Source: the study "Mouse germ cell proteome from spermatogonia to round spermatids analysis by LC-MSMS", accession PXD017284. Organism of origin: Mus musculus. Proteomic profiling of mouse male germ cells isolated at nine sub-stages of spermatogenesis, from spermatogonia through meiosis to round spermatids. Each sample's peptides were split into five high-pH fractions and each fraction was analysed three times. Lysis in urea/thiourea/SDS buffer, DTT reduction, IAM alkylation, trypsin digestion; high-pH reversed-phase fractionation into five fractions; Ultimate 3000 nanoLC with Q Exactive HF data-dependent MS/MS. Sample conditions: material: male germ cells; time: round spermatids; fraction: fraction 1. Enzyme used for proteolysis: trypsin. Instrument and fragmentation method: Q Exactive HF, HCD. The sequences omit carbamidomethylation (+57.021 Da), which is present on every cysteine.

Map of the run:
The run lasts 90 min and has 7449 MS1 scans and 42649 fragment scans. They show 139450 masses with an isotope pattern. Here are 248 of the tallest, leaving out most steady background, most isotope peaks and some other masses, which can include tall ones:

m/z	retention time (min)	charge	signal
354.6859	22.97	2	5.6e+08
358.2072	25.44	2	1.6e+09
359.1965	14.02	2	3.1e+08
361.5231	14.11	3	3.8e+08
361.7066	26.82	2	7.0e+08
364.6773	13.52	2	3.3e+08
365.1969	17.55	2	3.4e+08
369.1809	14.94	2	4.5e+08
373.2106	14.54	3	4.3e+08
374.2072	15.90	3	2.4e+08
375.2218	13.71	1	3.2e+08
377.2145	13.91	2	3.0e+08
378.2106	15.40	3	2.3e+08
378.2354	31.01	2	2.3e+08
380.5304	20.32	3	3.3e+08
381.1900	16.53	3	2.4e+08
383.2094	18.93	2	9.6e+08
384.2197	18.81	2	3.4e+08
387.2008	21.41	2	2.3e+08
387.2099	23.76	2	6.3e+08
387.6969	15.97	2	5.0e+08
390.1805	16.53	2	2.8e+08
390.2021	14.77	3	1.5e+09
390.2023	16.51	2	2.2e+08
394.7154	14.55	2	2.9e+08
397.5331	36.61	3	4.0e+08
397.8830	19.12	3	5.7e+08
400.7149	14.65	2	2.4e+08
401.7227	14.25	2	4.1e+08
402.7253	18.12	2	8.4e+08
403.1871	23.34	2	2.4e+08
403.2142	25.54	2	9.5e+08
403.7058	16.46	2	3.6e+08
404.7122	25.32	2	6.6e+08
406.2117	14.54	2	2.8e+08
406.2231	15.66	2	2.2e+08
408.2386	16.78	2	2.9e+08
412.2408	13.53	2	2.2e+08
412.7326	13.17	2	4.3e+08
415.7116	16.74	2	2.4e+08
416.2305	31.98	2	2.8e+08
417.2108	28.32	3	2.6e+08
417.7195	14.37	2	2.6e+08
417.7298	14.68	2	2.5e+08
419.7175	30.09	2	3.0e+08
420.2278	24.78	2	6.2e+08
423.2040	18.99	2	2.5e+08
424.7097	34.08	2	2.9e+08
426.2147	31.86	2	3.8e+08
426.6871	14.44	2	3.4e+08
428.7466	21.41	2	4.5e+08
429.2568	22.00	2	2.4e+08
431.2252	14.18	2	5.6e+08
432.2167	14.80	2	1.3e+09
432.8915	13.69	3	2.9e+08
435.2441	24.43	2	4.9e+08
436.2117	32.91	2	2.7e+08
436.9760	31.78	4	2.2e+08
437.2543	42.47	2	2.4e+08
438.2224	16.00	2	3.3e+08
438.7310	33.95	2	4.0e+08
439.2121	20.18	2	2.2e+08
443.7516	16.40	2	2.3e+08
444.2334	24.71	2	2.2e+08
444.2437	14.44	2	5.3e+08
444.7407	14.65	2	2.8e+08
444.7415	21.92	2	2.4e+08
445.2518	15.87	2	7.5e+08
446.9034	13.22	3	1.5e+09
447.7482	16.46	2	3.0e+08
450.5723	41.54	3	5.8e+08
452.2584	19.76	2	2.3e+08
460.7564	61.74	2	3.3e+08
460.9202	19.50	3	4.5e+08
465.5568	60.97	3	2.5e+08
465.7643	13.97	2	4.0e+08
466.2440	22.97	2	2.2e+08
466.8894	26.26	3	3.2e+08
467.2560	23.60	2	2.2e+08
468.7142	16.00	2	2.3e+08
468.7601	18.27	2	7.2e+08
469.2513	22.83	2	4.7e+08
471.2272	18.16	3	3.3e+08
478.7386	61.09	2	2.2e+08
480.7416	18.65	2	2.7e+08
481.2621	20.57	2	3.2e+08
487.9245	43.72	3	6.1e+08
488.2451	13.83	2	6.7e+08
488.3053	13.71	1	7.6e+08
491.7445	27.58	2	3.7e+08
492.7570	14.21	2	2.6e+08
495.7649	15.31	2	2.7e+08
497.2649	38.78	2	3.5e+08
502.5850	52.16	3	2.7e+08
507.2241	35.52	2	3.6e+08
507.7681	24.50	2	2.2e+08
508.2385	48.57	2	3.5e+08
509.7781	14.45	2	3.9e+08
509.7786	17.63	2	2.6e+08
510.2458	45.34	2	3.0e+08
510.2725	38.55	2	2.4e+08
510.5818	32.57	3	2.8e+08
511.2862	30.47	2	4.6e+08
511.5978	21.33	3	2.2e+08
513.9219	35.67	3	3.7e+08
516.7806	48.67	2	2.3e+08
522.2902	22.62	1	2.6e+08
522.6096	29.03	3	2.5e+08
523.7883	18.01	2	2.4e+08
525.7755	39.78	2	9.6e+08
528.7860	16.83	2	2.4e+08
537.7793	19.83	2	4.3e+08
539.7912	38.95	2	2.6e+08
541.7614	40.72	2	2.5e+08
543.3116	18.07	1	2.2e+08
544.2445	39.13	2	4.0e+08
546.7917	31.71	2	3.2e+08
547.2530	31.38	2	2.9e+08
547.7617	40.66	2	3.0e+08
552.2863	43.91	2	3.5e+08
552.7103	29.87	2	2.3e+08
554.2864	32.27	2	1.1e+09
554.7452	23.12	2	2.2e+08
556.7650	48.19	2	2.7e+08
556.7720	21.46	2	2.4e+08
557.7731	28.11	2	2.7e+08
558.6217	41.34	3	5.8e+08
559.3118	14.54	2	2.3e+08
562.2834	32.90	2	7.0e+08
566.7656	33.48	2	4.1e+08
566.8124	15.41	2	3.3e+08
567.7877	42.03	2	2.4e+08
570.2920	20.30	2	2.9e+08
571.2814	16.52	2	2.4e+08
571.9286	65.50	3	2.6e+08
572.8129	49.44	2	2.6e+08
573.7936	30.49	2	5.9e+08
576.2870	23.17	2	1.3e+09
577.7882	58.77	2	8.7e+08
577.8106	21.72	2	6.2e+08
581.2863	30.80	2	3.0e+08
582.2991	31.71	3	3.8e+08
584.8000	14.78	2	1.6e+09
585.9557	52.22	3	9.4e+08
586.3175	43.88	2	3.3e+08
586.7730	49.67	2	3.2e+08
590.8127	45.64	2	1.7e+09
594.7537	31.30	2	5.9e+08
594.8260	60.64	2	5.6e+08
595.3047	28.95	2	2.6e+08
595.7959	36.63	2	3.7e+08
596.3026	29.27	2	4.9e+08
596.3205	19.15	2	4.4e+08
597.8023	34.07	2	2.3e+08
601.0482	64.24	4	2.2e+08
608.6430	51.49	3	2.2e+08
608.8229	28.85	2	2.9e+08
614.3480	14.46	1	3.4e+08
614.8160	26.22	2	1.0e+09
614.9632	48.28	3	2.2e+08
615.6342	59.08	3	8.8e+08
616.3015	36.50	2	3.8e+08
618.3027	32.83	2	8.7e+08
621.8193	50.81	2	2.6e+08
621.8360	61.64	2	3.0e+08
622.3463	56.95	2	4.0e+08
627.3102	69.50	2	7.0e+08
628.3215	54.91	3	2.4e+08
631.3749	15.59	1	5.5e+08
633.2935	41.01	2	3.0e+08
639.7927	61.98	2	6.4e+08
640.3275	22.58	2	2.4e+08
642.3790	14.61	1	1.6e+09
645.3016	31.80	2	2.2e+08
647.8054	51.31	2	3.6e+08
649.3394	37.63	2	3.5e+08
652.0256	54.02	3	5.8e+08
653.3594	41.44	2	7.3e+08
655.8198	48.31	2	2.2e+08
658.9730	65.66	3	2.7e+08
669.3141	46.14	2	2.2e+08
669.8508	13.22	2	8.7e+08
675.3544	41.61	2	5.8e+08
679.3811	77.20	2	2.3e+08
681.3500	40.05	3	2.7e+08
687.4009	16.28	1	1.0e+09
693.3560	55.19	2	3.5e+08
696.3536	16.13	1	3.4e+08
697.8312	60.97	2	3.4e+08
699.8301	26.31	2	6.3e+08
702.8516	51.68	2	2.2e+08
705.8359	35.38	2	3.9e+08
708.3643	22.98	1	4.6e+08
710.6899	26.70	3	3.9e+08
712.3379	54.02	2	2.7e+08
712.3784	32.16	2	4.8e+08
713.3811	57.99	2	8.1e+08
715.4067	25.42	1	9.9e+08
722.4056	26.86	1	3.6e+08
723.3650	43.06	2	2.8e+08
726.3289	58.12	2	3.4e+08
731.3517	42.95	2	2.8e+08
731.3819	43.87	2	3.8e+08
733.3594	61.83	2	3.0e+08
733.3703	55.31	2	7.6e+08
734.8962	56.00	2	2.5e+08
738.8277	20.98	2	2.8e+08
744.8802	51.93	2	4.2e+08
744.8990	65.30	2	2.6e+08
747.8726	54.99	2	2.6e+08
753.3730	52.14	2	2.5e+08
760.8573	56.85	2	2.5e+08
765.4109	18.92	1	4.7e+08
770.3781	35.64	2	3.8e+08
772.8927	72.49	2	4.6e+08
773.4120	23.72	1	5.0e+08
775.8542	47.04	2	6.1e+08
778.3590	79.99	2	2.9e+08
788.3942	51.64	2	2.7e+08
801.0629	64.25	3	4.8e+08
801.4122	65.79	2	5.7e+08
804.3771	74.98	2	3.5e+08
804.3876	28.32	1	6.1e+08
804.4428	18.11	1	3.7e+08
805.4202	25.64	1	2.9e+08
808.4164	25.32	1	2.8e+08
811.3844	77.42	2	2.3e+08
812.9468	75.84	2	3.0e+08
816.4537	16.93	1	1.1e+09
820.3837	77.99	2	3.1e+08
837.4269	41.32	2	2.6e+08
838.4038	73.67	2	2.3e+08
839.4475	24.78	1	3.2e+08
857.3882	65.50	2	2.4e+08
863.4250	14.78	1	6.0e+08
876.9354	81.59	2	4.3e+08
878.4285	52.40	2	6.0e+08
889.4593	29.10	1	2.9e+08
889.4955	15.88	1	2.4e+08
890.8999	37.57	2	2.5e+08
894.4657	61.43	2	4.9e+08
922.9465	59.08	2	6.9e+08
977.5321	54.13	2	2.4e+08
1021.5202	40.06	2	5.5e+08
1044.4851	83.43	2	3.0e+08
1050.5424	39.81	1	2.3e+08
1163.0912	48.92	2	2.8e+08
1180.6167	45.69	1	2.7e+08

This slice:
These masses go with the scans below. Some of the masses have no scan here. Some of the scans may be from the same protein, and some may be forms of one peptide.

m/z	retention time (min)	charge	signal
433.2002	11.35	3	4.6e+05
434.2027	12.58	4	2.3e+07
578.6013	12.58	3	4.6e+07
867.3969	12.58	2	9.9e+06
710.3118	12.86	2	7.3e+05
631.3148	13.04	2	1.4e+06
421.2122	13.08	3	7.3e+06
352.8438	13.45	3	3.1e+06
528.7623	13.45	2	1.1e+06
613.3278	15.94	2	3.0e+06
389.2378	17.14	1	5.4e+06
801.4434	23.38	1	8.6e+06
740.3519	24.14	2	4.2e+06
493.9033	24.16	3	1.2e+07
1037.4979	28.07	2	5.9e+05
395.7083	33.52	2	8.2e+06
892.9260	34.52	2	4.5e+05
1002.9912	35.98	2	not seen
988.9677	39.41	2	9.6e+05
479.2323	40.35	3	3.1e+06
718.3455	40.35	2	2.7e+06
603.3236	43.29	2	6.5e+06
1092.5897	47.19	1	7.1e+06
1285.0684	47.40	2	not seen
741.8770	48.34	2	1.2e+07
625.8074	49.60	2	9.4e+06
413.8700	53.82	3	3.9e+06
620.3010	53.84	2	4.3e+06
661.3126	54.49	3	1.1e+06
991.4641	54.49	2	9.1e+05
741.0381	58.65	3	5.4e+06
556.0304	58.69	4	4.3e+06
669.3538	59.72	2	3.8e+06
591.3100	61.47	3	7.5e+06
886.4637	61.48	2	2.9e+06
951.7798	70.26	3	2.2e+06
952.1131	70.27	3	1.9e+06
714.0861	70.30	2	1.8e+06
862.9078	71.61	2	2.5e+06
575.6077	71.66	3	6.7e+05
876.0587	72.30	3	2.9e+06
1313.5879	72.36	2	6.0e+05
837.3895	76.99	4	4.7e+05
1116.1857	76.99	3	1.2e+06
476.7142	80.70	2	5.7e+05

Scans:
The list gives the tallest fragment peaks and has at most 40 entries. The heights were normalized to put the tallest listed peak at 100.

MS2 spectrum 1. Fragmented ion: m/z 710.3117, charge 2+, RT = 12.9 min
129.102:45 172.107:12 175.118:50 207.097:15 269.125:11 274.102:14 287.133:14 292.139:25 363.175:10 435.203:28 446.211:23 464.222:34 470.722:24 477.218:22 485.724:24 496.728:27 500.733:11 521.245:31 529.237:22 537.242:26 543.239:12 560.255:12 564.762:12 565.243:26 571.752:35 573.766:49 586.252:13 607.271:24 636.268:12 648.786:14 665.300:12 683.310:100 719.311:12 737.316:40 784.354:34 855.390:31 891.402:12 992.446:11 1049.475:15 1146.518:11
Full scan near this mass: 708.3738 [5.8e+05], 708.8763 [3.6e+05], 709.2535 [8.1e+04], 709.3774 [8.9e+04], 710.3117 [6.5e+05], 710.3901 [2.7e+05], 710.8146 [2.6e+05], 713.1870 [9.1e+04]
Possible identities: {"GDTPGHATPGHGGATS": "near certain"}
From: Splicing factor 3B subunit 1 (Sf3b1, Q99NB9)
Interpreted peaks: 207.097 y2 | 274.102 b3 | 287.133 GGAT internal | 292.139 PGH internal | 363.175 PGHA internal | 464.222 PGHAT internal | 477.218 PGHGGA internal | 496.728 y11^2+ | 529.237 y6 | 537.242 a6 | 543.239 b12^2+ | 564.762 y13-18^2+ | 565.243 b6 | 571.752 b13^2+ | 573.766 y13^2+ | 586.252 y7 | 607.271 b14^2+ | 636.268 b7 | 648.786 b15-18^2+ | 665.300 y8-18 | 683.310 y8 | 719.311 b8-18 | 737.316 b8 | 784.354 y9 | 855.390 y10 | 891.402 b10 | 992.446 y11 | 1049.475 y12 | 1146.518 y13

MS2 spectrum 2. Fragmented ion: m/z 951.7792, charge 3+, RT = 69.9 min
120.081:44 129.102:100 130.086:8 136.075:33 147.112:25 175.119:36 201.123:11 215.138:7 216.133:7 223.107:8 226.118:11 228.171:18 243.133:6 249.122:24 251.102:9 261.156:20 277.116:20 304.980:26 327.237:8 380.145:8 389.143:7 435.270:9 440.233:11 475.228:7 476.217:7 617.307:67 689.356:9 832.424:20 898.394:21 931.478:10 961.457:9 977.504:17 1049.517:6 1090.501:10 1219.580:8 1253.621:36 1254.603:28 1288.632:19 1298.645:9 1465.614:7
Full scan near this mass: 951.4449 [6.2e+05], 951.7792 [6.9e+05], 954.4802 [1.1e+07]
Possible identities: {"VKVDNFLDLEDVDMEEESKPQMNK via the M+1 peak": "very likely"}
From: Intraflagellar transport-associated protein (Iftap, Q9CQI4)
Interpreted peaks: 120.081 imm F | 129.102 y1-18 | 130.086 y1-17 | 147.112 y1 | 228.171 b2 | 261.156 y2 | 327.237 b3 | 617.307 y5 | 832.424 y7 | 931.478 b8 | 961.457 y8 | 1090.501 y9 | 1219.580 y10 | 1288.632 b11 | 1465.614 y12

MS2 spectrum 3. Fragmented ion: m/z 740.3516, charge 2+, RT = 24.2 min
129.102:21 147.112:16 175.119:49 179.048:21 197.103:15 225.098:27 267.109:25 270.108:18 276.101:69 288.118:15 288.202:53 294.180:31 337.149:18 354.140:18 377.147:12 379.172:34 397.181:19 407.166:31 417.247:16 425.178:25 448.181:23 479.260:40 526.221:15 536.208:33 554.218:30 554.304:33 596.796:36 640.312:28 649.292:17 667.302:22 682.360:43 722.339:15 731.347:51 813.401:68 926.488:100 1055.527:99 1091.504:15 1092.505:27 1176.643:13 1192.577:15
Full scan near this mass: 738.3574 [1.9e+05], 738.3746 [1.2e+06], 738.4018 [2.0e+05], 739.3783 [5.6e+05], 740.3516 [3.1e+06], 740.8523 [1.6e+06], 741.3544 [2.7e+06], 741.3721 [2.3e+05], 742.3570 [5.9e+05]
Possible identities: {"EASHELMQHELR": "near certain"}
From: E3 ubiquitin-protein ligase RBBP6 (Rbbp6, P97868)
Interpreted peaks: 175.119 y1 | 197.103 SH-28 internal | 225.098 SH internal | 267.109 HE internal | 270.108 b3-18 | 288.118 b3 | 288.202 y2 | 354.140 SHE internal | 397.181 a4 | 407.166 b4-18 | 417.247 y3 | 425.178 b4 | 526.221 a5 | 536.208 b5-18 | 554.218 b5 | 554.304 y4 | 596.796 y9^2+ | 640.312 y10^2+ | 649.292 b6-18 | 667.302 b6 | 682.360 y5 | 731.347 p-18^2+ | 813.401 y6 | 926.488 y7 | 1055.527 y8 | 1192.577 y9

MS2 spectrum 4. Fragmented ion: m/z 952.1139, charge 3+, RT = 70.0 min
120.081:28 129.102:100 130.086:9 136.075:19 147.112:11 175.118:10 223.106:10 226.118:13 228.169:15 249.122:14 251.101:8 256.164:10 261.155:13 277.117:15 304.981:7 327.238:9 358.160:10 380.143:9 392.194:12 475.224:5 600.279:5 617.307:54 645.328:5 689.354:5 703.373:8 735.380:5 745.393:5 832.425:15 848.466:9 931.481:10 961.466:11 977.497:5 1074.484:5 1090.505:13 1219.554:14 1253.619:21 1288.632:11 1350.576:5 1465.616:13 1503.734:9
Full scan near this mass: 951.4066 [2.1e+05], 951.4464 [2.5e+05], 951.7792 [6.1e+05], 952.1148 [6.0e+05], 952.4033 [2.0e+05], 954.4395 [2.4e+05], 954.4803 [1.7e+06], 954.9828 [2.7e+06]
Possible identities: {"VKVDNFLDLEDVDMEEESKPQMNK via the M+2 peak": "near certain"}
From: Intraflagellar transport-associated protein (Iftap, Q9CQI4)
Interpreted peaks: 120.081 imm F | 129.102 y1-18 | 130.086 y1-17 | 147.112 y1 | 226.118 PQ internal | 228.169 b2 | 261.155 y2 | 327.238 b3 | 358.160 DLE internal | 392.194 y3 | 600.279 y5-17 | 617.307 y5 | 703.373 b6 | 745.393 y6 | 832.425 y7 | 931.481 b8 | 961.466 y8 | 1090.505 y9 | 1219.554 y10 | 1288.632 b11 | 1350.576 y11 | 1465.616 y12

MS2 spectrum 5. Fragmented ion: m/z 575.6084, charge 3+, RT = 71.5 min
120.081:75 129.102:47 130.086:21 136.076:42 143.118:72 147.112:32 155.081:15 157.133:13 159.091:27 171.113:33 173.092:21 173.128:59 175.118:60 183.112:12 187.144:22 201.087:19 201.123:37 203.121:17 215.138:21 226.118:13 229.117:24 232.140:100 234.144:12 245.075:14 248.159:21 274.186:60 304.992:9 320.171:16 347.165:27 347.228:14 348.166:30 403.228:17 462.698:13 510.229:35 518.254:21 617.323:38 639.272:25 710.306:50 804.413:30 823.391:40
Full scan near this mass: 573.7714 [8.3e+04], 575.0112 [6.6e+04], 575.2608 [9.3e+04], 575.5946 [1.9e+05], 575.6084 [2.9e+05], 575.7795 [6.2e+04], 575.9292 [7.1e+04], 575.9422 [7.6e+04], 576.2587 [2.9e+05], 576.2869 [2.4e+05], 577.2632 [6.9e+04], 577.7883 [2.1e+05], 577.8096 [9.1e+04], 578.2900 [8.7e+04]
Possible identities: {"TVDEACLLLAEYN[+0.9840]GR": "near certain"}
From: Regulation of nuclear pre-mRNA domain-containing protein 1B (Rprd1b, Q9CSU0)
Interpreted peaks: 136.076 imm Y | 173.128 a2 | 175.118 y1 | 183.112 b2-18 | 201.123 b2 | 232.140 y2 | 347.165 y3 | 510.229 y4 | 639.272 y5 | 710.306 y6 | 823.391 y7

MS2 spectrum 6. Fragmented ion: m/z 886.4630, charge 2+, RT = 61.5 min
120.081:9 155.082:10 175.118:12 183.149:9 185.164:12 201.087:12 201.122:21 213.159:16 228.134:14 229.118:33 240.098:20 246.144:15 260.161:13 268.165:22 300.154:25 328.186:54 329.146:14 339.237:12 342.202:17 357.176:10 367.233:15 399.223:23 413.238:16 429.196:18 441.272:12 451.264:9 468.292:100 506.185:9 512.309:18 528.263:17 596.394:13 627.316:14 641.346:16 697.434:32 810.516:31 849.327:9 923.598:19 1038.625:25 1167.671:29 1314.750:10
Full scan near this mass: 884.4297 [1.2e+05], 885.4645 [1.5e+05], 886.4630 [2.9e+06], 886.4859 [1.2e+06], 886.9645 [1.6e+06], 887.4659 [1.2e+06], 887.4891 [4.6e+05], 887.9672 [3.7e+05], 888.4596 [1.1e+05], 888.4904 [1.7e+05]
Possible identities: {"VEDNFEDIITKPPVR": "near certain"}
From: Cytoplasmic dynein 1 light intermediate chain 1 (Dync1li1, Q8R1Q8)
Interpreted peaks: 120.081 imm F | 175.118 y1 | 201.122 a2 | 229.118 b2 | 342.202 DII internal | 451.264 y4-17 | 468.292 y4 | 506.185 EDNF internal | 596.394 y5 | 697.434 y6 | 810.516 y7 | 849.327 b7 | 923.598 y8 | 1038.625 y9 | 1167.671 y10 | 1314.750 y11

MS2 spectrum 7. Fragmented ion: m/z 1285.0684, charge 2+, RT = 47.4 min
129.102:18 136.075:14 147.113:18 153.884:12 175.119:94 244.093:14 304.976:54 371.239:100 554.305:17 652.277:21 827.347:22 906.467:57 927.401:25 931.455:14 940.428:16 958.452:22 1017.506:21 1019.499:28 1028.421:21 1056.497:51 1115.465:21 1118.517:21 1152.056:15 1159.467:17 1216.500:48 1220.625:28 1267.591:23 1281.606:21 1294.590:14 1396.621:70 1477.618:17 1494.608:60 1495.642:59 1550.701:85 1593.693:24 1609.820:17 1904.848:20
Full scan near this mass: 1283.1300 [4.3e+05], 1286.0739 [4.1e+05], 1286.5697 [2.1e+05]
Possible identities: {"VAGSEGSSSTLVDYTSTSSTGGS[+79.9663]PVR": "very likely"}
From: E3 ubiquitin-protein ligase RBBP6 (Rbbp6, P97868)
Interpreted peaks: 136.075 imm Y | 175.119 y1 | 371.239 y3 | 554.305 y6-98 | 652.277 y6 | 927.401 y9 | 958.452 b11-18 | 1017.506 y11-98 | 1028.421 y10 | 1115.465 y11 | 1216.500 y12 | 1281.606 y13-98 | 1396.621 y14-98 | 1494.608 y14 | 1593.693 y15

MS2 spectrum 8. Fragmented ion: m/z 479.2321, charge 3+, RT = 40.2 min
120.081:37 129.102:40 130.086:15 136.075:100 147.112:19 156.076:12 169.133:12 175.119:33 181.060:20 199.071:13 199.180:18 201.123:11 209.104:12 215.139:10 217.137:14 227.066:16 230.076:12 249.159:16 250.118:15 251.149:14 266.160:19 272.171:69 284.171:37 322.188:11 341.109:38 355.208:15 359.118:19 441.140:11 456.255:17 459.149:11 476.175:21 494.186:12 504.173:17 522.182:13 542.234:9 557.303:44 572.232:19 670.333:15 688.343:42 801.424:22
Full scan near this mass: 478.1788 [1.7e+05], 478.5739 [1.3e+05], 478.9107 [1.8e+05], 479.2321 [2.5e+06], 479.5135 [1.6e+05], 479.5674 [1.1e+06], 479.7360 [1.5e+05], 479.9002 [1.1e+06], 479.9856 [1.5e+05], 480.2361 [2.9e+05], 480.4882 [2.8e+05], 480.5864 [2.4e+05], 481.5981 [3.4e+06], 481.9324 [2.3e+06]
Possible identities: {"EDNYIIMTTAHK": "near certain"}
From: Endoplasmic reticulum lectin 1 (Erlec1, Q8VEH8)
Interpreted peaks: 129.102 y1-18 | 130.086 y1-17 | 136.075 imm Y | 147.112 y1 | 209.104 AH internal | 227.066 b2-18 | 230.076 DN internal | 266.160 y2-18 | 284.171 y2 | 341.109 b3-18 | 355.208 y3 | 359.118 b3 | 456.255 y4 | 494.186 a4 | 504.173 b4-18 | 522.182 b4 | 557.303 y5 | 670.333 y6-18 | 688.343 y6 | 801.424 y7

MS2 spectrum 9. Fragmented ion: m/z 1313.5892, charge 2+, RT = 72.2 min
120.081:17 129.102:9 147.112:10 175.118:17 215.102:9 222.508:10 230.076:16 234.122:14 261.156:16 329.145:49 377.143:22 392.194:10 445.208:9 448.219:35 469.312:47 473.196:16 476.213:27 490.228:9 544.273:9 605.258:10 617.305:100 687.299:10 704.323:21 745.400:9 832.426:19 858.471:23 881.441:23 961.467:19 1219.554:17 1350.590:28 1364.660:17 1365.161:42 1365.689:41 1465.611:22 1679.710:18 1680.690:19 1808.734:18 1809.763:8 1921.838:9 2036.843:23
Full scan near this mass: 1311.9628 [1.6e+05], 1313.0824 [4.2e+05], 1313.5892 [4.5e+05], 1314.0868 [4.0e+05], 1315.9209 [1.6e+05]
Possible identities: {"VDNFLDLEDVDMEEESKPQMNK via the M+1 peak": "near certain"}
From: Intraflagellar transport-associated protein (Iftap, Q9CQI4)
Interpreted peaks: 120.081 imm F | 129.102 y1-18 | 147.112 y1 | 215.102 b2 | 230.076 DN internal | 261.156 y2 | 329.145 b3 | 377.143 DNF internal | 392.194 y3 | 448.219 a4 | 476.213 b4 | 490.228 DNFL internal | 617.305 y5 | 687.299 b6-17 | 704.323 b6 | 745.400 y6 | 832.426 y7 | 961.467 y8 | 1219.554 y10 | 1350.590 y11 | 1465.611 y12 | 1679.710 y14 | 1808.734 y15 | 1921.838 y16 | 2036.843 y17

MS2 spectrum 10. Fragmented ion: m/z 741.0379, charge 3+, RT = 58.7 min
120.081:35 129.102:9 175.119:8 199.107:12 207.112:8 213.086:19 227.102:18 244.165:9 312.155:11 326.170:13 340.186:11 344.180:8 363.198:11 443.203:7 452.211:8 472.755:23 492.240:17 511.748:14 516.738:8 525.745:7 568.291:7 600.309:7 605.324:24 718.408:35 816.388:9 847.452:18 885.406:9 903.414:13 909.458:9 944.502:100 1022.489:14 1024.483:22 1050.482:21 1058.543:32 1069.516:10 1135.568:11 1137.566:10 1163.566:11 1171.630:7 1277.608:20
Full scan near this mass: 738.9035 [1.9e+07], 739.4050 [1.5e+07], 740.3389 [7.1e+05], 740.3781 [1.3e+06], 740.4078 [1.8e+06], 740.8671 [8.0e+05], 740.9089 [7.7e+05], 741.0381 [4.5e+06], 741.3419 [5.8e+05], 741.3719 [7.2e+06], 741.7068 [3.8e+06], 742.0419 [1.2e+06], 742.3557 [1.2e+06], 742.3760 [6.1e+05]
Possible identities: {"RKGEESESFLNPELLETSR": "near certain"}
From: E3 ubiquitin-protein ligase RBBP6 (Rbbp6, P97868)
Interpreted peaks: 120.081 imm F | 175.119 y1 | 199.107 PE-28 internal | 227.102 PE internal | 326.170 LET-18 internal | 340.186 PEL internal | 344.180 LET internal | 363.198 y3 | 443.203 b8-18^2+ | 452.211 b8^2+ | 472.755 y8^2+ | 492.240 y4 | 516.738 b9-18^2+ | 525.745 b9^2+ | 600.309 b5 | 605.324 y5 | 718.408 y6 | 816.388 b7 | 847.452 y7 | 885.406 b8-18 | 903.414 b8 | 944.502 y8 | 1022.489 a9 | 1024.483 y18-17^2+ | 1050.482 b9 | 1058.543 y9 | 1135.568 a10 | 1163.566 b10 | 1171.630 y10 | 1277.608 b11

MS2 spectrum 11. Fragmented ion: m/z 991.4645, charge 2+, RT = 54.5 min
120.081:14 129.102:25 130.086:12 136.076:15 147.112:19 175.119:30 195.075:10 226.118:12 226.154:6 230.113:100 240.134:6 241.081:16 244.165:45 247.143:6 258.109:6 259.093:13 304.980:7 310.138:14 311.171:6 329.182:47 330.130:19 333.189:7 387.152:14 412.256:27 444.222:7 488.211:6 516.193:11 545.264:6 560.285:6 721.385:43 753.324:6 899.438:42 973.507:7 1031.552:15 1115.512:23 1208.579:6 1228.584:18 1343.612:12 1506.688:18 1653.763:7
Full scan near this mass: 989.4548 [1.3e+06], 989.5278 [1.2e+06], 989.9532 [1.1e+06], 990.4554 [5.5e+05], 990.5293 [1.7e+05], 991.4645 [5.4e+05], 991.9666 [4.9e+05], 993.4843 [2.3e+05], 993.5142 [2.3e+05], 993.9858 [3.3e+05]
Possible identities: {"TQVFYDISEPQNHEFK": "near certain"}
From: Protein FAM151B (Fam151b, D3YUE4)
Interpreted peaks: 120.081 imm F | 129.102 y1-18 | 130.086 y1-17 | 136.076 imm Y | 147.112 y1 | 226.118 PQ internal | 230.113 b2 | 247.143 VF internal | 311.171 b3-18 | 329.182 b3 | 560.285 y4 | 899.438 y7 | 1115.512 y9 | 1228.584 y10 | 1343.612 y11 | 1506.688 y12 | 1653.763 y13

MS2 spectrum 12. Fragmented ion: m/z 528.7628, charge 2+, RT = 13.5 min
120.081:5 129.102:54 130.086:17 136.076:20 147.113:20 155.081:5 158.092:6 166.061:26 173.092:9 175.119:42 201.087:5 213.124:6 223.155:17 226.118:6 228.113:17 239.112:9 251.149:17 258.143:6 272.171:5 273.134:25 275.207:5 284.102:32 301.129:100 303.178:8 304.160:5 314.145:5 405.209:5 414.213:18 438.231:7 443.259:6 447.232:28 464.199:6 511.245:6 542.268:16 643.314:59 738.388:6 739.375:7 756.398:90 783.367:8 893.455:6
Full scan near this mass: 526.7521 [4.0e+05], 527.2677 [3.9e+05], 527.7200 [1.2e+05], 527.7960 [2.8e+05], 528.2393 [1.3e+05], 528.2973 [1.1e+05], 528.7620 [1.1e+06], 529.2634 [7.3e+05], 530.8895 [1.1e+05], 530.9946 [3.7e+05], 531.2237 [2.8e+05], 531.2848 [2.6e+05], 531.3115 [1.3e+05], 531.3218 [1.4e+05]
Possible identities: {"YHLTHTER": "near certain"}
From: Ott protein (Ott, Q62012)
Interpreted peaks: 136.076 imm Y | 158.092 y1-17 | 175.119 y1 | 223.155 HL-28 internal | 239.112 TH internal | 251.149 HL internal | 273.134 a2 | 301.129 b2 | 304.160 y2 | 405.209 y3 | 414.213 b3 | 438.231 y7-18^2+ | 447.232 y7^2+ | 542.268 y4 | 643.314 y5 | 738.388 y6-18 | 739.375 y6-17 | 756.398 y6 | 893.455 y7

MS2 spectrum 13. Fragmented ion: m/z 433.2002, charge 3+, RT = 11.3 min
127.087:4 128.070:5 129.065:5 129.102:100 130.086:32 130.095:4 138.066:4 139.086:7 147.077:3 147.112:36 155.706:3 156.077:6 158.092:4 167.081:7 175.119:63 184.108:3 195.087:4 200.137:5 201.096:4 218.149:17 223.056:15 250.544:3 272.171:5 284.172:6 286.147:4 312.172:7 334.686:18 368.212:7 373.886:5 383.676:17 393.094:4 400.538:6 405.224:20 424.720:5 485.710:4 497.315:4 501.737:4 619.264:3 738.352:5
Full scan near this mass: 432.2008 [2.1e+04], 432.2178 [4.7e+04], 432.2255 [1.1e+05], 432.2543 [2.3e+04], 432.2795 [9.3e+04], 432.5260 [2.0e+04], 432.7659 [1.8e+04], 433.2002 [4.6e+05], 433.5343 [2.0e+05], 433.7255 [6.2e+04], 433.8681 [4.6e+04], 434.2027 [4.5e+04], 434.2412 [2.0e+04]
Possible identities: unknown

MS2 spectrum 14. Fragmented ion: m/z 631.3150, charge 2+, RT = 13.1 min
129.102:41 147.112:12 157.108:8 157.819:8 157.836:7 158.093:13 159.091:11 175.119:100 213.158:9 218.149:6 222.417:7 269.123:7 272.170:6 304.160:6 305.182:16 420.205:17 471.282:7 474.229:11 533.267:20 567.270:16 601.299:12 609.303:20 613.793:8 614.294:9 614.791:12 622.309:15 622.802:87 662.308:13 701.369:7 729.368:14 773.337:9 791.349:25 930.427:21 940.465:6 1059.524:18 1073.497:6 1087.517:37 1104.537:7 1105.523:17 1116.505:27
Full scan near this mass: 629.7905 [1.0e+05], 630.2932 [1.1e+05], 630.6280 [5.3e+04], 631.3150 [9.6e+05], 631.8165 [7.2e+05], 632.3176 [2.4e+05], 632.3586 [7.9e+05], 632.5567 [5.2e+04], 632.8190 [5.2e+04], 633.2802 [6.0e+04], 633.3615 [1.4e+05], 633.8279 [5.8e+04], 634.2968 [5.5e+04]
Possible identities: {"KWREEQTER": "near certain"}
From: Clathrin light chain A (Clta, O08585)
Interpreted peaks: 157.108 y1-18 | 158.093 y1-17 | 159.091 imm W | 175.119 y1 | 304.160 y2 | 420.205 b6-18^2+ | 471.282 b3 | 474.229 y7^2+ | 533.267 y4 | 567.270 y8^2+ | 622.309 p-18^2+ | 622.802 p-17^2+ | 662.308 y5 | 701.369 a5 | 729.368 b5 | 773.337 y6-18 | 791.349 y6 | 930.427 y7-17 | 940.465 b7-18 | 1059.524 a8 | 1087.517 b8 | 1116.505 y8-17

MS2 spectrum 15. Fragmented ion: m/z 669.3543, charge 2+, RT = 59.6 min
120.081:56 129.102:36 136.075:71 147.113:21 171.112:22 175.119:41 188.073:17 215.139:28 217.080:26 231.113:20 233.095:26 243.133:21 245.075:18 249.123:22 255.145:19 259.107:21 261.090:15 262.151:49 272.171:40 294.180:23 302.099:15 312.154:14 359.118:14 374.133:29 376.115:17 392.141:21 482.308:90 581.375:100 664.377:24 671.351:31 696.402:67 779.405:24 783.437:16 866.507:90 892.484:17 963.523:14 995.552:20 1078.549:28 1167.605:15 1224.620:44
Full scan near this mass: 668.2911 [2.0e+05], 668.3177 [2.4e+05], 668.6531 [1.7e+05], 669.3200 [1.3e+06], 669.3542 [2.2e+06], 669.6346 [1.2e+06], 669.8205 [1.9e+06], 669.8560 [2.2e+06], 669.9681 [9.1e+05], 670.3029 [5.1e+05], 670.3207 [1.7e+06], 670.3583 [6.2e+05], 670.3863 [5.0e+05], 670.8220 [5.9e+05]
Possible identities: {"IGGN[+0.9840]EGIDVPIPR": "near certain"}
From: Far upstream element-binding protein 1 (Fubp1, Q91WJ8)
Interpreted peaks: 171.112 b2 | 175.119 y1 | 217.080 N[+0.9840]E-28 internal | 245.075 N[+0.9840]E internal | 255.145 y2-17 | 272.171 y2 | 302.099 GN[+0.9840]E internal | 312.154 DVP internal | 359.118 GGN[+0.9840]E internal | 482.308 y4 | 581.375 y5 | 696.402 y6 | 866.507 y8 | 995.552 y9 | 1167.605 y11 | 1224.620 y12

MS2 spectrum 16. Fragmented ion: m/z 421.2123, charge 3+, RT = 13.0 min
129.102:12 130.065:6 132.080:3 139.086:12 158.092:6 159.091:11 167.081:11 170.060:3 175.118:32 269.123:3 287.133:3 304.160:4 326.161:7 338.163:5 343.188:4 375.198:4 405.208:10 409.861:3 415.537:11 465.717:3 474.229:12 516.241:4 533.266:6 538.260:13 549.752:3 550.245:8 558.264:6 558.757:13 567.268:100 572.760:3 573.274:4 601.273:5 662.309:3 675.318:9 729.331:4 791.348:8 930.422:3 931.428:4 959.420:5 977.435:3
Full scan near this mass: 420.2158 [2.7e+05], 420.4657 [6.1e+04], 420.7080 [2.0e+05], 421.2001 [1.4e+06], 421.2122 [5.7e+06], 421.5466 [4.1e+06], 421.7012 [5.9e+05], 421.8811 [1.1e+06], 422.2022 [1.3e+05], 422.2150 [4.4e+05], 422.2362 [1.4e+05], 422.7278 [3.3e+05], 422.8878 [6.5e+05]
The same neutral mass as scan 14, in a different charge state and at about the same time. The peaks in common include that scan's y1, y2, y4, y5, y6, y7^2+ and y8^2+.
Possible identities: {"KWREEQTER": "near certain"}
From: Clathrin light chain A (Clta, O08585)
Interpreted peaks: 158.092 b2^2+ | 159.091 imm W | 175.118 y1 | 287.133 y2-17 | 304.160 y2 | 343.188 WR internal | 405.208 y3 | 415.537 p-17^3+ | 465.717 y7-17^2+ | 474.229 y7^2+ | 516.241 y4-17 | 533.266 y4 | 558.264 y8-18^2+ | 558.757 y8-17^2+ | 567.268 y8^2+ | 601.273 WREE internal | 662.309 y5 | 791.348 y6 | 930.422 y7-17

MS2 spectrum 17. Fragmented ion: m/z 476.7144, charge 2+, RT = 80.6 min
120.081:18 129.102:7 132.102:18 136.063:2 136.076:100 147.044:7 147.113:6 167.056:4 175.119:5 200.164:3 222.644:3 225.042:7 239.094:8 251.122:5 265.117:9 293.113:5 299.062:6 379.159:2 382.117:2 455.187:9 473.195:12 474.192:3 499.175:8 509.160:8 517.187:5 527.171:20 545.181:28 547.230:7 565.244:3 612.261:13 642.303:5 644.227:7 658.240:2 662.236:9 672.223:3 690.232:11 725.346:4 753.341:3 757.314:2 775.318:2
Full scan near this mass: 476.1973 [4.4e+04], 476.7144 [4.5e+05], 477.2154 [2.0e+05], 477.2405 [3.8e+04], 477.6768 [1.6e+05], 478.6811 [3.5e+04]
Possible identities: {"YELDYIL with an aluminium ion in place of three protons (+23.958 Da) (unlocalised)": "very likely"}
From: a variant or close relative of Splicing factor 3B subunit 1 (Sf3b1, Q99NB9)
Interpreted peaks: 132.102 y1 | 136.076 imm Y | 265.117 a2 | 293.113 b2 | 382.117 ELD[+23.9581] internal | 517.187 a4 | 527.171 b4-18 | 545.181 b4 | 547.230 y4 | 642.303 y5-18 | 690.232 b5-18

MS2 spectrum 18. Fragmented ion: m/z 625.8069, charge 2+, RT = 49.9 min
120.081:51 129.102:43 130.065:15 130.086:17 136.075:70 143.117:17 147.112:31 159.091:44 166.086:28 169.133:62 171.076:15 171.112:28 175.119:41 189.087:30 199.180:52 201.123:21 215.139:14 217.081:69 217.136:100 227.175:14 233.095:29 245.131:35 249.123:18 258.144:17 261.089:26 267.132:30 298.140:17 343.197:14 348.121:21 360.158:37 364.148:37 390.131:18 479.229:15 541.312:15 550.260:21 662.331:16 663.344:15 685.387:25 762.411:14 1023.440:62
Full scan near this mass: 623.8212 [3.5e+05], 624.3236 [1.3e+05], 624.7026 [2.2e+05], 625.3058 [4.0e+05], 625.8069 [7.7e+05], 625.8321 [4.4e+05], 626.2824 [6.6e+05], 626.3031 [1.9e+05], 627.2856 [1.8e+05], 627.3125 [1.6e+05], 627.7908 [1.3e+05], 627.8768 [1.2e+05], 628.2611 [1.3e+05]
Possible identities: {"MEEVVIAGMSGK": "very likely"}
From: Fatty acid synthase (Fasn, P19096)
Interpreted peaks: 129.102 y1-18 | 130.086 y1-17 | 147.112 y1 | 233.095 a2 | 261.089 b2 | 390.131 b3 | 479.229 y5 | 550.260 y6 | 663.344 y7 | 762.411 y8

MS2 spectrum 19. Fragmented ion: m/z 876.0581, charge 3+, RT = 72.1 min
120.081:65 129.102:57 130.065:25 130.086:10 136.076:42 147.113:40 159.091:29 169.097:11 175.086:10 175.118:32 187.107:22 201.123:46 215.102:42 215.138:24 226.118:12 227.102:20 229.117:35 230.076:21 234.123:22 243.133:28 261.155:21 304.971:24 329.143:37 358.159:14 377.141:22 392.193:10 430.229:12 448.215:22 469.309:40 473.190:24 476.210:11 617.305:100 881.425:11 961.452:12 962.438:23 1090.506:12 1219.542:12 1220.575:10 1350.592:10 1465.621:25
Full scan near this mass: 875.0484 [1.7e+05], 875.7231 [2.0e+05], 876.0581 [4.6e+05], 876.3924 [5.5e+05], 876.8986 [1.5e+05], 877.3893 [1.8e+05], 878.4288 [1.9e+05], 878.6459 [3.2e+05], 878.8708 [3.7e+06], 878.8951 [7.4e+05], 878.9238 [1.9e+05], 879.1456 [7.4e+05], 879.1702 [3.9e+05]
Possible identities: {"VDNFLDLEDVDMEEESKPQMNK via the M+1 peak": "near certain"}
From: Intraflagellar transport-associated protein (Iftap, Q9CQI4)
Interpreted peaks: 120.081 imm F | 129.102 y1-18 | 130.086 y1-17 | 147.113 y1 | 187.107 a2 | 215.102 b2 | 261.155 y2 | 329.143 b3 | 358.159 DLE internal | 377.141 DNF internal | 392.193 y3 | 448.215 a4 | 476.210 b4 | 617.305 y5 | 961.452 y8 | 1090.506 y9 | 1219.542 y10 | 1350.592 y11 | 1465.621 y12

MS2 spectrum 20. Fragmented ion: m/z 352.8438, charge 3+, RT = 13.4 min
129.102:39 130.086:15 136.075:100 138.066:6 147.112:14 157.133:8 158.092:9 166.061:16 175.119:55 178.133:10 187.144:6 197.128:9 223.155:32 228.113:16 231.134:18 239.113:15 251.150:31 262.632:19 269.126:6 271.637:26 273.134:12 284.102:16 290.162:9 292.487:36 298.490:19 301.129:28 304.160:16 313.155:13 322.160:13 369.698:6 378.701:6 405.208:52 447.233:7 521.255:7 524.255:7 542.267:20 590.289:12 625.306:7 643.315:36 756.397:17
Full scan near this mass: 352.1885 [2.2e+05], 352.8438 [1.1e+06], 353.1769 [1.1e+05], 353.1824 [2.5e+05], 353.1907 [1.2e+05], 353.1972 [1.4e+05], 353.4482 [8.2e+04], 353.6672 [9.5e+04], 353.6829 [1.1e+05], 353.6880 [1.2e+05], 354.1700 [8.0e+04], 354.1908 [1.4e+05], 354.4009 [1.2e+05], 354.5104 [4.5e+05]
Same neutral mass as scan 12, in a different charge state and at about the same time. The peaks in common include that scan's b2, y1, y2, y3, y4, y5, y6 and y7^2+.
Possible identities: {"YHLTHTER": "near certain"}
From: Ott protein (Ott, Q62012)
Interpreted peaks: 136.075 imm Y | 158.092 y1-17 | 175.119 y1 | 223.155 HL-28 internal | 239.113 TH internal | 251.150 HL internal | 262.632 y4-18^2+ | 271.637 y4^2+ | 273.134 a2 | 298.490 y7^3+ | 301.129 b2 | 304.160 y2 | 313.155 y5-18^2+ | 322.160 y5^2+ | 369.698 y6-18^2+ | 378.701 y6^2+ | 405.208 y3 | 447.233 y7^2+ | 524.255 y4-18 | 542.267 y4 | 625.306 y5-18 | 643.315 y5 | 756.397 y6

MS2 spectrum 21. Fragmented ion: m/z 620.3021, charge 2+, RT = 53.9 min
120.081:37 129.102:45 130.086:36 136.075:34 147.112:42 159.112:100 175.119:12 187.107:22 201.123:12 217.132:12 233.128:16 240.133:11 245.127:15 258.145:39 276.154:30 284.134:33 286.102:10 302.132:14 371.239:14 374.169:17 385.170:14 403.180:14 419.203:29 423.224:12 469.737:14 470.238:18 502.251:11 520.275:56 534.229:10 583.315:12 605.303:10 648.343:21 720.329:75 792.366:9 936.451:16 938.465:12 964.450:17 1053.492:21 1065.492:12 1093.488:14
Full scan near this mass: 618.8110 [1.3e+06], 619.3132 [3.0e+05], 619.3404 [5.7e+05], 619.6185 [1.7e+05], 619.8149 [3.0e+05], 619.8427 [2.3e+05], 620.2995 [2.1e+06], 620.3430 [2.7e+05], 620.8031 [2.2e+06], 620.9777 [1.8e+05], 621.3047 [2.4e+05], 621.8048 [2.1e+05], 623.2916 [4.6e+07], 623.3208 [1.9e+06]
Possible identities: {"SVDFRDPFEK": "near certain"}
From: E3 ubiquitin-protein ligase RBBP6 (Rbbp6, P97868)
Interpreted peaks: 120.081 imm F | 129.102 y1-18 | 130.086 y1-17 | 147.112 y1 | 159.112 a2 | 187.107 b2 | 217.132 PF-28 internal | 245.127 PF internal | 258.145 y2-18 | 276.154 y2 | 302.132 b3 | 374.169 PFE internal | 419.203 DFR internal | 423.224 y3 | 469.737 y7^2+ | 520.275 y4 | 534.229 DFRD internal | 605.303 b5 | 720.329 b6 | 936.451 a8 | 938.465 y7 | 964.450 b8 | 1053.492 y8 | 1065.492 a9 | 1093.488 b9

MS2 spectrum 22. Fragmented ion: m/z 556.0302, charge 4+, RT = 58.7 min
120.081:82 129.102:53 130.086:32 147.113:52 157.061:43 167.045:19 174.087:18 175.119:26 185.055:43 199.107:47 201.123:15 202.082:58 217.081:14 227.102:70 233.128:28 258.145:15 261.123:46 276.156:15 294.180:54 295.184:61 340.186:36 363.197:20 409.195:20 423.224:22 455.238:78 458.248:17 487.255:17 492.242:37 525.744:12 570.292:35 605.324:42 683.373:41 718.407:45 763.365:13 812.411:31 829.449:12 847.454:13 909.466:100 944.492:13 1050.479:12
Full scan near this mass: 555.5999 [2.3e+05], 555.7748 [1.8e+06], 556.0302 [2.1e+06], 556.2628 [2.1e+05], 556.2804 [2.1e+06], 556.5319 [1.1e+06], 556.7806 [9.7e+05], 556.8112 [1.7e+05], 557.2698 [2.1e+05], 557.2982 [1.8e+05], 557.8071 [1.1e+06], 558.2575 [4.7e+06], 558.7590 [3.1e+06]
The same neutral mass as scan 10, at another charge and at about the same time. Shared peaks include that scan's b9^2+, y1, y3, y4, y5, y6, y7 and y8.
Possible identities: {"RKGEESESFLNPELLETSR": "very likely"}
From: E3 ubiquitin-protein ligase RBBP6 (Rbbp6, P97868)
Interpreted peaks: 120.081 imm F | 175.119 y1 | 340.186 PEL internal | 363.197 y3 | 492.242 y4 | 525.744 b9^2+ | 605.324 y5 | 718.407 y6 | 829.449 y7-18 | 847.454 y7 | 944.492 y8 | 1050.479 b9

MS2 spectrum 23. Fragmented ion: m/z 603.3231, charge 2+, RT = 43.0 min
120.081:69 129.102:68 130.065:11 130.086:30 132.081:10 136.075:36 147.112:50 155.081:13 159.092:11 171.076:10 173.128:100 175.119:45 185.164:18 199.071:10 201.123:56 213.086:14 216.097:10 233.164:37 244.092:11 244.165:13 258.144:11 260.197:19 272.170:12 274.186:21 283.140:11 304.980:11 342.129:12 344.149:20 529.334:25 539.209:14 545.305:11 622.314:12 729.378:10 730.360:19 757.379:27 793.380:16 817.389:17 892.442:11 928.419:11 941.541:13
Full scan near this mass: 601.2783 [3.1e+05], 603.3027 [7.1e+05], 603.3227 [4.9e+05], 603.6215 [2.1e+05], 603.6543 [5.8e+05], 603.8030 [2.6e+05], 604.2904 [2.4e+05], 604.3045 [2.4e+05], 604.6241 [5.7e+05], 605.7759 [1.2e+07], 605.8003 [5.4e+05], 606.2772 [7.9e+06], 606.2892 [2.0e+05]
Possible identities: {"TVIVN[+0.9840]M[+15.9949]VDVAK": "likely"}
From: Eukaryotic translation initiation factor 5 (Eif5, P59325), if the peptide is right
Interpreted peaks: 129.102 y1-18 | 130.086 y1-17 | 147.112 y1 | 173.128 a2 | 201.123 b2 | 729.378 y7-64 | 757.379 b7-17 | 793.380 y7 | 892.442 y8

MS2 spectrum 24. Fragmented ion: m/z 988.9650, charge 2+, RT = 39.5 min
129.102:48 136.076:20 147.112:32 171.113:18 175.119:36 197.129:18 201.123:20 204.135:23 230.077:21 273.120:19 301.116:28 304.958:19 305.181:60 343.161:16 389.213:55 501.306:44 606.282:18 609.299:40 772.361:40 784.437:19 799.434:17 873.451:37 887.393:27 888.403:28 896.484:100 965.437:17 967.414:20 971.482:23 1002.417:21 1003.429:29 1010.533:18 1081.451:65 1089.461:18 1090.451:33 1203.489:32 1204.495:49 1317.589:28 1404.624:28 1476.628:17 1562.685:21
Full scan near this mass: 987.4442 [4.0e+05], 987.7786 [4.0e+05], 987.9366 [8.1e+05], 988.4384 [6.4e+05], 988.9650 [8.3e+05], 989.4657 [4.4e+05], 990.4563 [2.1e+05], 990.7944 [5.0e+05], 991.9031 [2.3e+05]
Possible identities: {"LSLDDDGNHNPPSNPVTGK": "very likely"}
From: Bridge-like lipid transfer protein family member 3B (Bltp3b, A2RSJ4)
Interpreted peaks: 129.102 y1-18 | 147.112 y1 | 201.123 b2 | 204.135 y2 | 305.181 y3 | 501.306 y5 | 799.434 y8 | 887.393 b17^2+ | 896.484 y9 | 967.414 b9 | 1010.533 y10 | 1081.451 b10 | 1476.628 b14
Probably mixed in: IGGDAGTSLNSNDYGYGGQK (2+), giving 171.113 b2 | 343.161 b4 | 389.213 y4 | 609.299 y6 | 772.361 y7

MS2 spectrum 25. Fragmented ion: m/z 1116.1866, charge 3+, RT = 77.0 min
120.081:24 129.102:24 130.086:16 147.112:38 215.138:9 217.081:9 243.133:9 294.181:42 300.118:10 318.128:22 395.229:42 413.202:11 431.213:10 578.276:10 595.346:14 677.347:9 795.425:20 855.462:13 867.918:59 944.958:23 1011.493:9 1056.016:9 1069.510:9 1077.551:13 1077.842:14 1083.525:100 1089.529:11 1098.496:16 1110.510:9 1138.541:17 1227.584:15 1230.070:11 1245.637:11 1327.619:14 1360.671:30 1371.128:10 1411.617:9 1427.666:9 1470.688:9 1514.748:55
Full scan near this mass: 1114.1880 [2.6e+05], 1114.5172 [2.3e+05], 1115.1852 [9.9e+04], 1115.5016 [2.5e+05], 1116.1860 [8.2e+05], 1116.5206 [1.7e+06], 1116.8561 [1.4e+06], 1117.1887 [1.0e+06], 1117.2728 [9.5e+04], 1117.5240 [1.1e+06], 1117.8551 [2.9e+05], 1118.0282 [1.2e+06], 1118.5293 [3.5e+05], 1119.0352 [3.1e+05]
Possible identities: {"TDTLFVLPSRDDAT[+79.9663]PVRDEPMDAESITFK": "near certain"}
From: E3 ubiquitin-protein ligase RBBP6 (Rbbp6, P97868)
Interpreted peaks: 120.081 imm F | 129.102 y1-18 | 130.086 y1-17 | 147.112 y1 | 215.138 TL internal | 217.081 b2 | 294.181 y2 | 300.118 b3-18 | 318.128 b3 | 395.229 y3 | 413.202 b4-18 | 431.213 b4 | 578.276 b5 | 595.346 y5 | 677.347 b6 | 795.425 y7 | 867.918 y15^2+ | 944.958 y17-98^2+ | 1056.016 b19-98^2+ | 1083.525 p-98^3+ | 1110.510 p-17^3+ | 1138.541 y10 | 1227.584 b22-98^2+ | 1230.070 y22-98^2+ | 1245.637 b11 | 1327.619 b24-98^2+ | 1360.671 b12 | 1371.128 b25-98^2+ | 1411.617 b25-17^2+ | 1427.666 b26-98^2+ | 1514.748 b14-98

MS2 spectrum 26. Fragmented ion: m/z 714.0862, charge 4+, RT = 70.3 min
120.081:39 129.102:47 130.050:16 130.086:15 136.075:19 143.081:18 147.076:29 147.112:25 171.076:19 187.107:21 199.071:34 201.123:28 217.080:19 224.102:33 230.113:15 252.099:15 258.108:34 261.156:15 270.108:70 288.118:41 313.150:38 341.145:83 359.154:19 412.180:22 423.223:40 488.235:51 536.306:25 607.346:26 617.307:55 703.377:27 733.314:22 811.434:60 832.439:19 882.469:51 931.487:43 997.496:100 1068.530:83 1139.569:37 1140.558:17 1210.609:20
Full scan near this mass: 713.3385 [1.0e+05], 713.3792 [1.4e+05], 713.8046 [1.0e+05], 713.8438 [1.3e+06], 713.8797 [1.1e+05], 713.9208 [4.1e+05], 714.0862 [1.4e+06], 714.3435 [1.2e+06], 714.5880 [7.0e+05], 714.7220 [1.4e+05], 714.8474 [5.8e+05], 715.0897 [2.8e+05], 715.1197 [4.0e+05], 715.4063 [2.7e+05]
Possible identities: {"VKVDNFLDLEDVDMEEESKPQMNK via the M+1 peak": "very likely"}
From: Intraflagellar transport-associated protein (Iftap, Q9CQI4)
Interpreted peaks: 120.081 imm F | 129.102 y1-18 | 130.086 y1-17 | 147.112 y1 | 261.156 y2 | 617.307 y5 | 703.377 b6 | 733.314 y12^2+ | 832.439 y7 | 931.487 b8

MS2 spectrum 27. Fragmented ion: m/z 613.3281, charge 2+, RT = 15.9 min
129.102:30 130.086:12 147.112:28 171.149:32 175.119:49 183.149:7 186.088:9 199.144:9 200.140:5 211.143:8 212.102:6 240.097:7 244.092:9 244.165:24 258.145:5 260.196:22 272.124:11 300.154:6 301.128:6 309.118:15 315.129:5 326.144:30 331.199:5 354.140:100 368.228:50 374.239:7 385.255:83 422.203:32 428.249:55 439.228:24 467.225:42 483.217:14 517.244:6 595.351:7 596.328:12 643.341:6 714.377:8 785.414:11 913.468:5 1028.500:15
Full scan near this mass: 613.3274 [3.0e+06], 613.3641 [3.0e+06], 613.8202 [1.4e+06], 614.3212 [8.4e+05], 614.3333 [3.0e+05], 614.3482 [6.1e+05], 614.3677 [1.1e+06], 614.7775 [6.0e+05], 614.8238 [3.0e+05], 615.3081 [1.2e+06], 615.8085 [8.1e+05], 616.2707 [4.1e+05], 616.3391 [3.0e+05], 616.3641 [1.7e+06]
Possible identities: {"VVNGAAASQPPSK": "near certain"}
From: Splicing factor 3B subunit 1 (Sf3b1, Q99NB9)
Interpreted peaks: 129.102 y1-18 | 130.086 y1-17 | 147.112 y1 | 171.149 a2 | 199.144 b2 | 331.199 y3 | 428.249 y4 | 643.341 y6 | 714.377 y7 | 785.414 y8 | 913.468 y10

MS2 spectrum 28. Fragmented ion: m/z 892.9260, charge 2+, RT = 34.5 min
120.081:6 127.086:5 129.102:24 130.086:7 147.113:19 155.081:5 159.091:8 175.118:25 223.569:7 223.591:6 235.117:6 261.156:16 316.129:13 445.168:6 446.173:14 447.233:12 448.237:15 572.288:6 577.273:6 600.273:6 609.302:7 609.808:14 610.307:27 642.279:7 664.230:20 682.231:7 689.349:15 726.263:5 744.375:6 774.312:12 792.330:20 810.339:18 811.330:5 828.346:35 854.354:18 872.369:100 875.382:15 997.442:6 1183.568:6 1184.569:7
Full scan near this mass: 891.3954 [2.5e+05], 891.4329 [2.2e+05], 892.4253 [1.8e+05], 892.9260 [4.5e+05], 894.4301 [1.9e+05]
Possible identities: {"FLSDHPHLVCEETAK via the M+2 peak": "very likely"}
From: Hsp90 co-chaperone Cdc37-like 1 (Cdc37l1, Q9CZP7)
Interpreted peaks: 120.081 imm F | 129.102 y1-18 | 130.086 y1-17 | 147.113 y1 | 261.156 b2 | 448.237 y4 | 577.273 y5 | 600.273 b5 | 1183.568 y10 | 1184.569 y10 13C

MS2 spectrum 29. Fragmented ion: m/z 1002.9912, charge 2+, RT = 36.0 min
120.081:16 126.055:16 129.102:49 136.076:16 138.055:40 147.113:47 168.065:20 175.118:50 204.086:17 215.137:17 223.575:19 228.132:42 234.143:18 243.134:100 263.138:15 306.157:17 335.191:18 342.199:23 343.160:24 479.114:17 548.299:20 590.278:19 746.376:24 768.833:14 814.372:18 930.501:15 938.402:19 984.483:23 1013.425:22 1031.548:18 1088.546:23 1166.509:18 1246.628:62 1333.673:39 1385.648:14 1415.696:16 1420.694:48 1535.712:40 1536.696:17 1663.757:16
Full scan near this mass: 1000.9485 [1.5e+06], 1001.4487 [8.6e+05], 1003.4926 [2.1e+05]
Possible identities: {"IEVQDSSGGTTALRPSASTQ": "near certain"}
From: DNA damage-binding protein 1 (Ddb1, Q3U1J4)
Interpreted peaks: 215.137 a2 | 228.132 VQ internal | 243.134 b2 | 342.199 b3 | 343.160 VQD internal | 590.278 y6 | 746.376 y7 | 930.501 y9 | 1031.548 y10 | 1246.628 y13 | 1333.673 y14 | 1415.696 b14 | 1420.694 y15 | 1535.712 y16 | 1663.757 y17

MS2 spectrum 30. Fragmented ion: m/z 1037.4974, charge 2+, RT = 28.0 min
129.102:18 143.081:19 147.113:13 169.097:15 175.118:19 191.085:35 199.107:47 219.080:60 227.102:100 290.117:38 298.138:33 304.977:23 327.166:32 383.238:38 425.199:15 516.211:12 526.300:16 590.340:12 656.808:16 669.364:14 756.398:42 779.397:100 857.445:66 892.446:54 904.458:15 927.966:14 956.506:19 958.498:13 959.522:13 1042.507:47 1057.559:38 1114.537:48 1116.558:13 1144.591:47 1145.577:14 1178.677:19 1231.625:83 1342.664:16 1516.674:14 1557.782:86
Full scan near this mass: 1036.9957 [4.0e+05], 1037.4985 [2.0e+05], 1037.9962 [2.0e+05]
Possible identities: {"SMAPEPTQSSTVTSSAQHVK via the M+1 peak": "near certain"}
From: Bridge-like lipid transfer protein family member 3B (Bltp3b, A2RSJ4)
Interpreted peaks: 129.102 y1-18 | 147.113 y1 | 169.097 AP internal | 191.085 a2 | 199.107 PT internal | 219.080 b2 | 227.102 PE internal | 290.117 b3 | 298.138 APE internal | 327.166 PTQ internal | 383.238 y3 | 425.199 PEPT internal | 516.211 b5 | 669.364 y6 | 756.398 y7 | 779.397 y15^2+ | 857.445 y8 | 892.446 y17^2+ | 927.966 y18^2+ | 956.506 y9 | 1057.559 y10 | 1144.591 y11 | 1231.625 y12 | 1342.664 y13-17 | 1557.782 y15

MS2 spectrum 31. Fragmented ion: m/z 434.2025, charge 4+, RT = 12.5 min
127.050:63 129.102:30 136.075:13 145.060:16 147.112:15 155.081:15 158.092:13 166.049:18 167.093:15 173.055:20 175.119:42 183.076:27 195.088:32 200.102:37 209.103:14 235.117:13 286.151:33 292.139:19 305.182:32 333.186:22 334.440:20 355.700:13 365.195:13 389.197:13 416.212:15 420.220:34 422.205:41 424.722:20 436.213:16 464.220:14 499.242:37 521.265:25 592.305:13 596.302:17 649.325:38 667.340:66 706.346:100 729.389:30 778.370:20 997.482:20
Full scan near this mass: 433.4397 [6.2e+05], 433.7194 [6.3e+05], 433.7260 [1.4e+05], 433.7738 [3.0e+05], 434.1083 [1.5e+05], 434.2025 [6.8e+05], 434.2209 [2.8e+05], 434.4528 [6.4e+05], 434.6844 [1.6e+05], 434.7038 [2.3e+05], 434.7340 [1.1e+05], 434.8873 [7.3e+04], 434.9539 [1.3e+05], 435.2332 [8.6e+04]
Possible identities: {"GDTPGHATPGHGGATSSAR": "near certain"}
From: Splicing factor 3B subunit 1 (Sf3b1, Q99NB9)
Interpreted peaks: 145.060 a2 | 155.081 PG internal | 158.092 y1-17 | 167.093 GH-28 internal | 173.055 b2 | 175.119 y1 | 195.088 GH internal | 209.103 HA internal | 292.139 PGH internal | 333.186 y3 | 420.220 y4 | 422.205 y9^2+ | 436.213 y14^3+ | 499.242 y11^2+ | 521.265 y5 | 592.305 y6 | 649.325 y7 | 706.346 y8 | 997.482 y11

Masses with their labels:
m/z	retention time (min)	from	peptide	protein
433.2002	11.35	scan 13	no label	-
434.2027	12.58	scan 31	GDTPGHATPGHGGATSSAR	Sf3b1
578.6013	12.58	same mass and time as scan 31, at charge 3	GDTPGHATPGHGGATSSAR	Sf3b1
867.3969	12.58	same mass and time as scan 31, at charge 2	GDTPGHATPGHGGATSSAR	Sf3b1
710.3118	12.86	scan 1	GDTPGHATPGHGGATS	Sf3b1
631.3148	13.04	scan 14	KWREEQTER	Clta
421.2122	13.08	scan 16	KWREEQTER	Clta
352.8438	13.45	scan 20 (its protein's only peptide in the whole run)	YHLTHTER	Ott (rests on one peptide)
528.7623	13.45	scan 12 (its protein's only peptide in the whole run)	YHLTHTER	Ott (rests on one peptide)
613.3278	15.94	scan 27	VVNGAAASQPPSK	Sf3b1
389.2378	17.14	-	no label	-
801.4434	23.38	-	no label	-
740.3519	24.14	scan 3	EASHELMQHELR	Rbbp6
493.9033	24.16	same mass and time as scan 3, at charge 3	EASHELMQHELR	Rbbp6
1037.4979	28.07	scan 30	SMAPEPTQSSTVTSSAQHVK via the M+1 peak	Bltp3b
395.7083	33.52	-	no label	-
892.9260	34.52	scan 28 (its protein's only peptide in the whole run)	FLSDHPHLVCEETAK via the M+2 peak	Cdc37l1 (rests on one peptide)
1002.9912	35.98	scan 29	IEVQDSSGGTTALRPSASTQ	Ddb1
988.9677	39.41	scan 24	LSLDDDGNHNPPSNPVTGK	Bltp3b
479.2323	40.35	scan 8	EDNYIIMTTAHK	Erlec1
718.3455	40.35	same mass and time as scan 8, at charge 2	EDNYIIMTTAHK	Erlec1
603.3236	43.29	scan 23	TVIVN[+0.9840]M[+15.9949]VDVAK (uncertain)	Eif5, if the peptide is right
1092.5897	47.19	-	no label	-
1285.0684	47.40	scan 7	VAGSEGSSSTLVDYTSTSSTGGS[+79.9663]PVR	Rbbp6
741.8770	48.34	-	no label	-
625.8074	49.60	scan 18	MEEVVIAGMSGK	Fasn
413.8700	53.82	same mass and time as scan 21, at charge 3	SVDFRDPFEK	Rbbp6
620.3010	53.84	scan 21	SVDFRDPFEK	Rbbp6
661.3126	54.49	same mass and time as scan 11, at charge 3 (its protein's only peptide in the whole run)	TQVFYDISEPQNHEFK	Fam151b (rests on one peptide)
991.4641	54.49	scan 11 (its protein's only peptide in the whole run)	TQVFYDISEPQNHEFK	Fam151b (rests on one peptide)
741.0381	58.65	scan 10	RKGEESESFLNPELLETSR	Rbbp6
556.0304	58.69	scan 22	RKGEESESFLNPELLETSR	Rbbp6
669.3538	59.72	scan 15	IGGN[+0.9840]EGIDVPIPR	Fubp1
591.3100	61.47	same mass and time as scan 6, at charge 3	VEDNFEDIITKPPVR	Dync1li1
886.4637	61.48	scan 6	VEDNFEDIITKPPVR	Dync1li1
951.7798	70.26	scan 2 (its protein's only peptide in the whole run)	VKVDNFLDLEDVDMEEESKPQMNK via the M+1 peak	Iftap (rests on one peptide)
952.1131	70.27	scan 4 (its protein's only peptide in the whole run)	VKVDNFLDLEDVDMEEESKPQMNK via the M+2 peak	Iftap (rests on one peptide)
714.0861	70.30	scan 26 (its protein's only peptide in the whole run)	VKVDNFLDLEDVDMEEESKPQMNK via the M+1 peak	Iftap (rests on one peptide)
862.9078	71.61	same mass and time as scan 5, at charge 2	TVDEACLLLAEYN[+0.9840]GR	Rprd1b
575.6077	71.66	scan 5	TVDEACLLLAEYN[+0.9840]GR	Rprd1b
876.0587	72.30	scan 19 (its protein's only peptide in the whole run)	VDNFLDLEDVDMEEESKPQMNK via the M+1 peak	Iftap (rests on one peptide)
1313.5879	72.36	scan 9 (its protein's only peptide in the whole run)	VDNFLDLEDVDMEEESKPQMNK via the M+1 peak	Iftap (rests on one peptide)
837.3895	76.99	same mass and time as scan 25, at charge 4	TDTLFVLPSRDDAT[+79.9663]PVRDEPMDAESITFK	Rbbp6
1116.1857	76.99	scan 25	TDTLFVLPSRDDAT[+79.9663]PVRDEPMDAESITFK	Rbbp6
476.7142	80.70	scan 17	YELDYIL with an aluminium ion in place of three protons (+23.958 Da); the site is not settled	a variant or close relative of Sf3b1

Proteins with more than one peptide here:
- Scans 1, 17, 27 and 31: 4 peptides of Splicing factor 3B subunit 1 (Sf3b1, Q99NB9) or of its close relatives.
- Scans 2, 4, 9, 19 and 26: 2 peptides of Intraflagellar transport-associated protein (Iftap, Q9CQI4). These scans cover residues 120-143 of its 244 residues.
- Scans 3, 7, 10, 21, 22 and 25: 5 peptides of E3 ubiquitin-protein ligase RBBP6 (Rbbp6, P97868). These scans cover residues 816-825, 941-959, 972-1000, 1256-1281 and 1380-1391 of its 1790 residues.
- Scans 24 and 30: 2 peptides of Bridge-like lipid transfer protein family member 3B (Bltp3b, A2RSJ4). These scans cover residues 273-292 and 1019-1037 of its 1457 residues.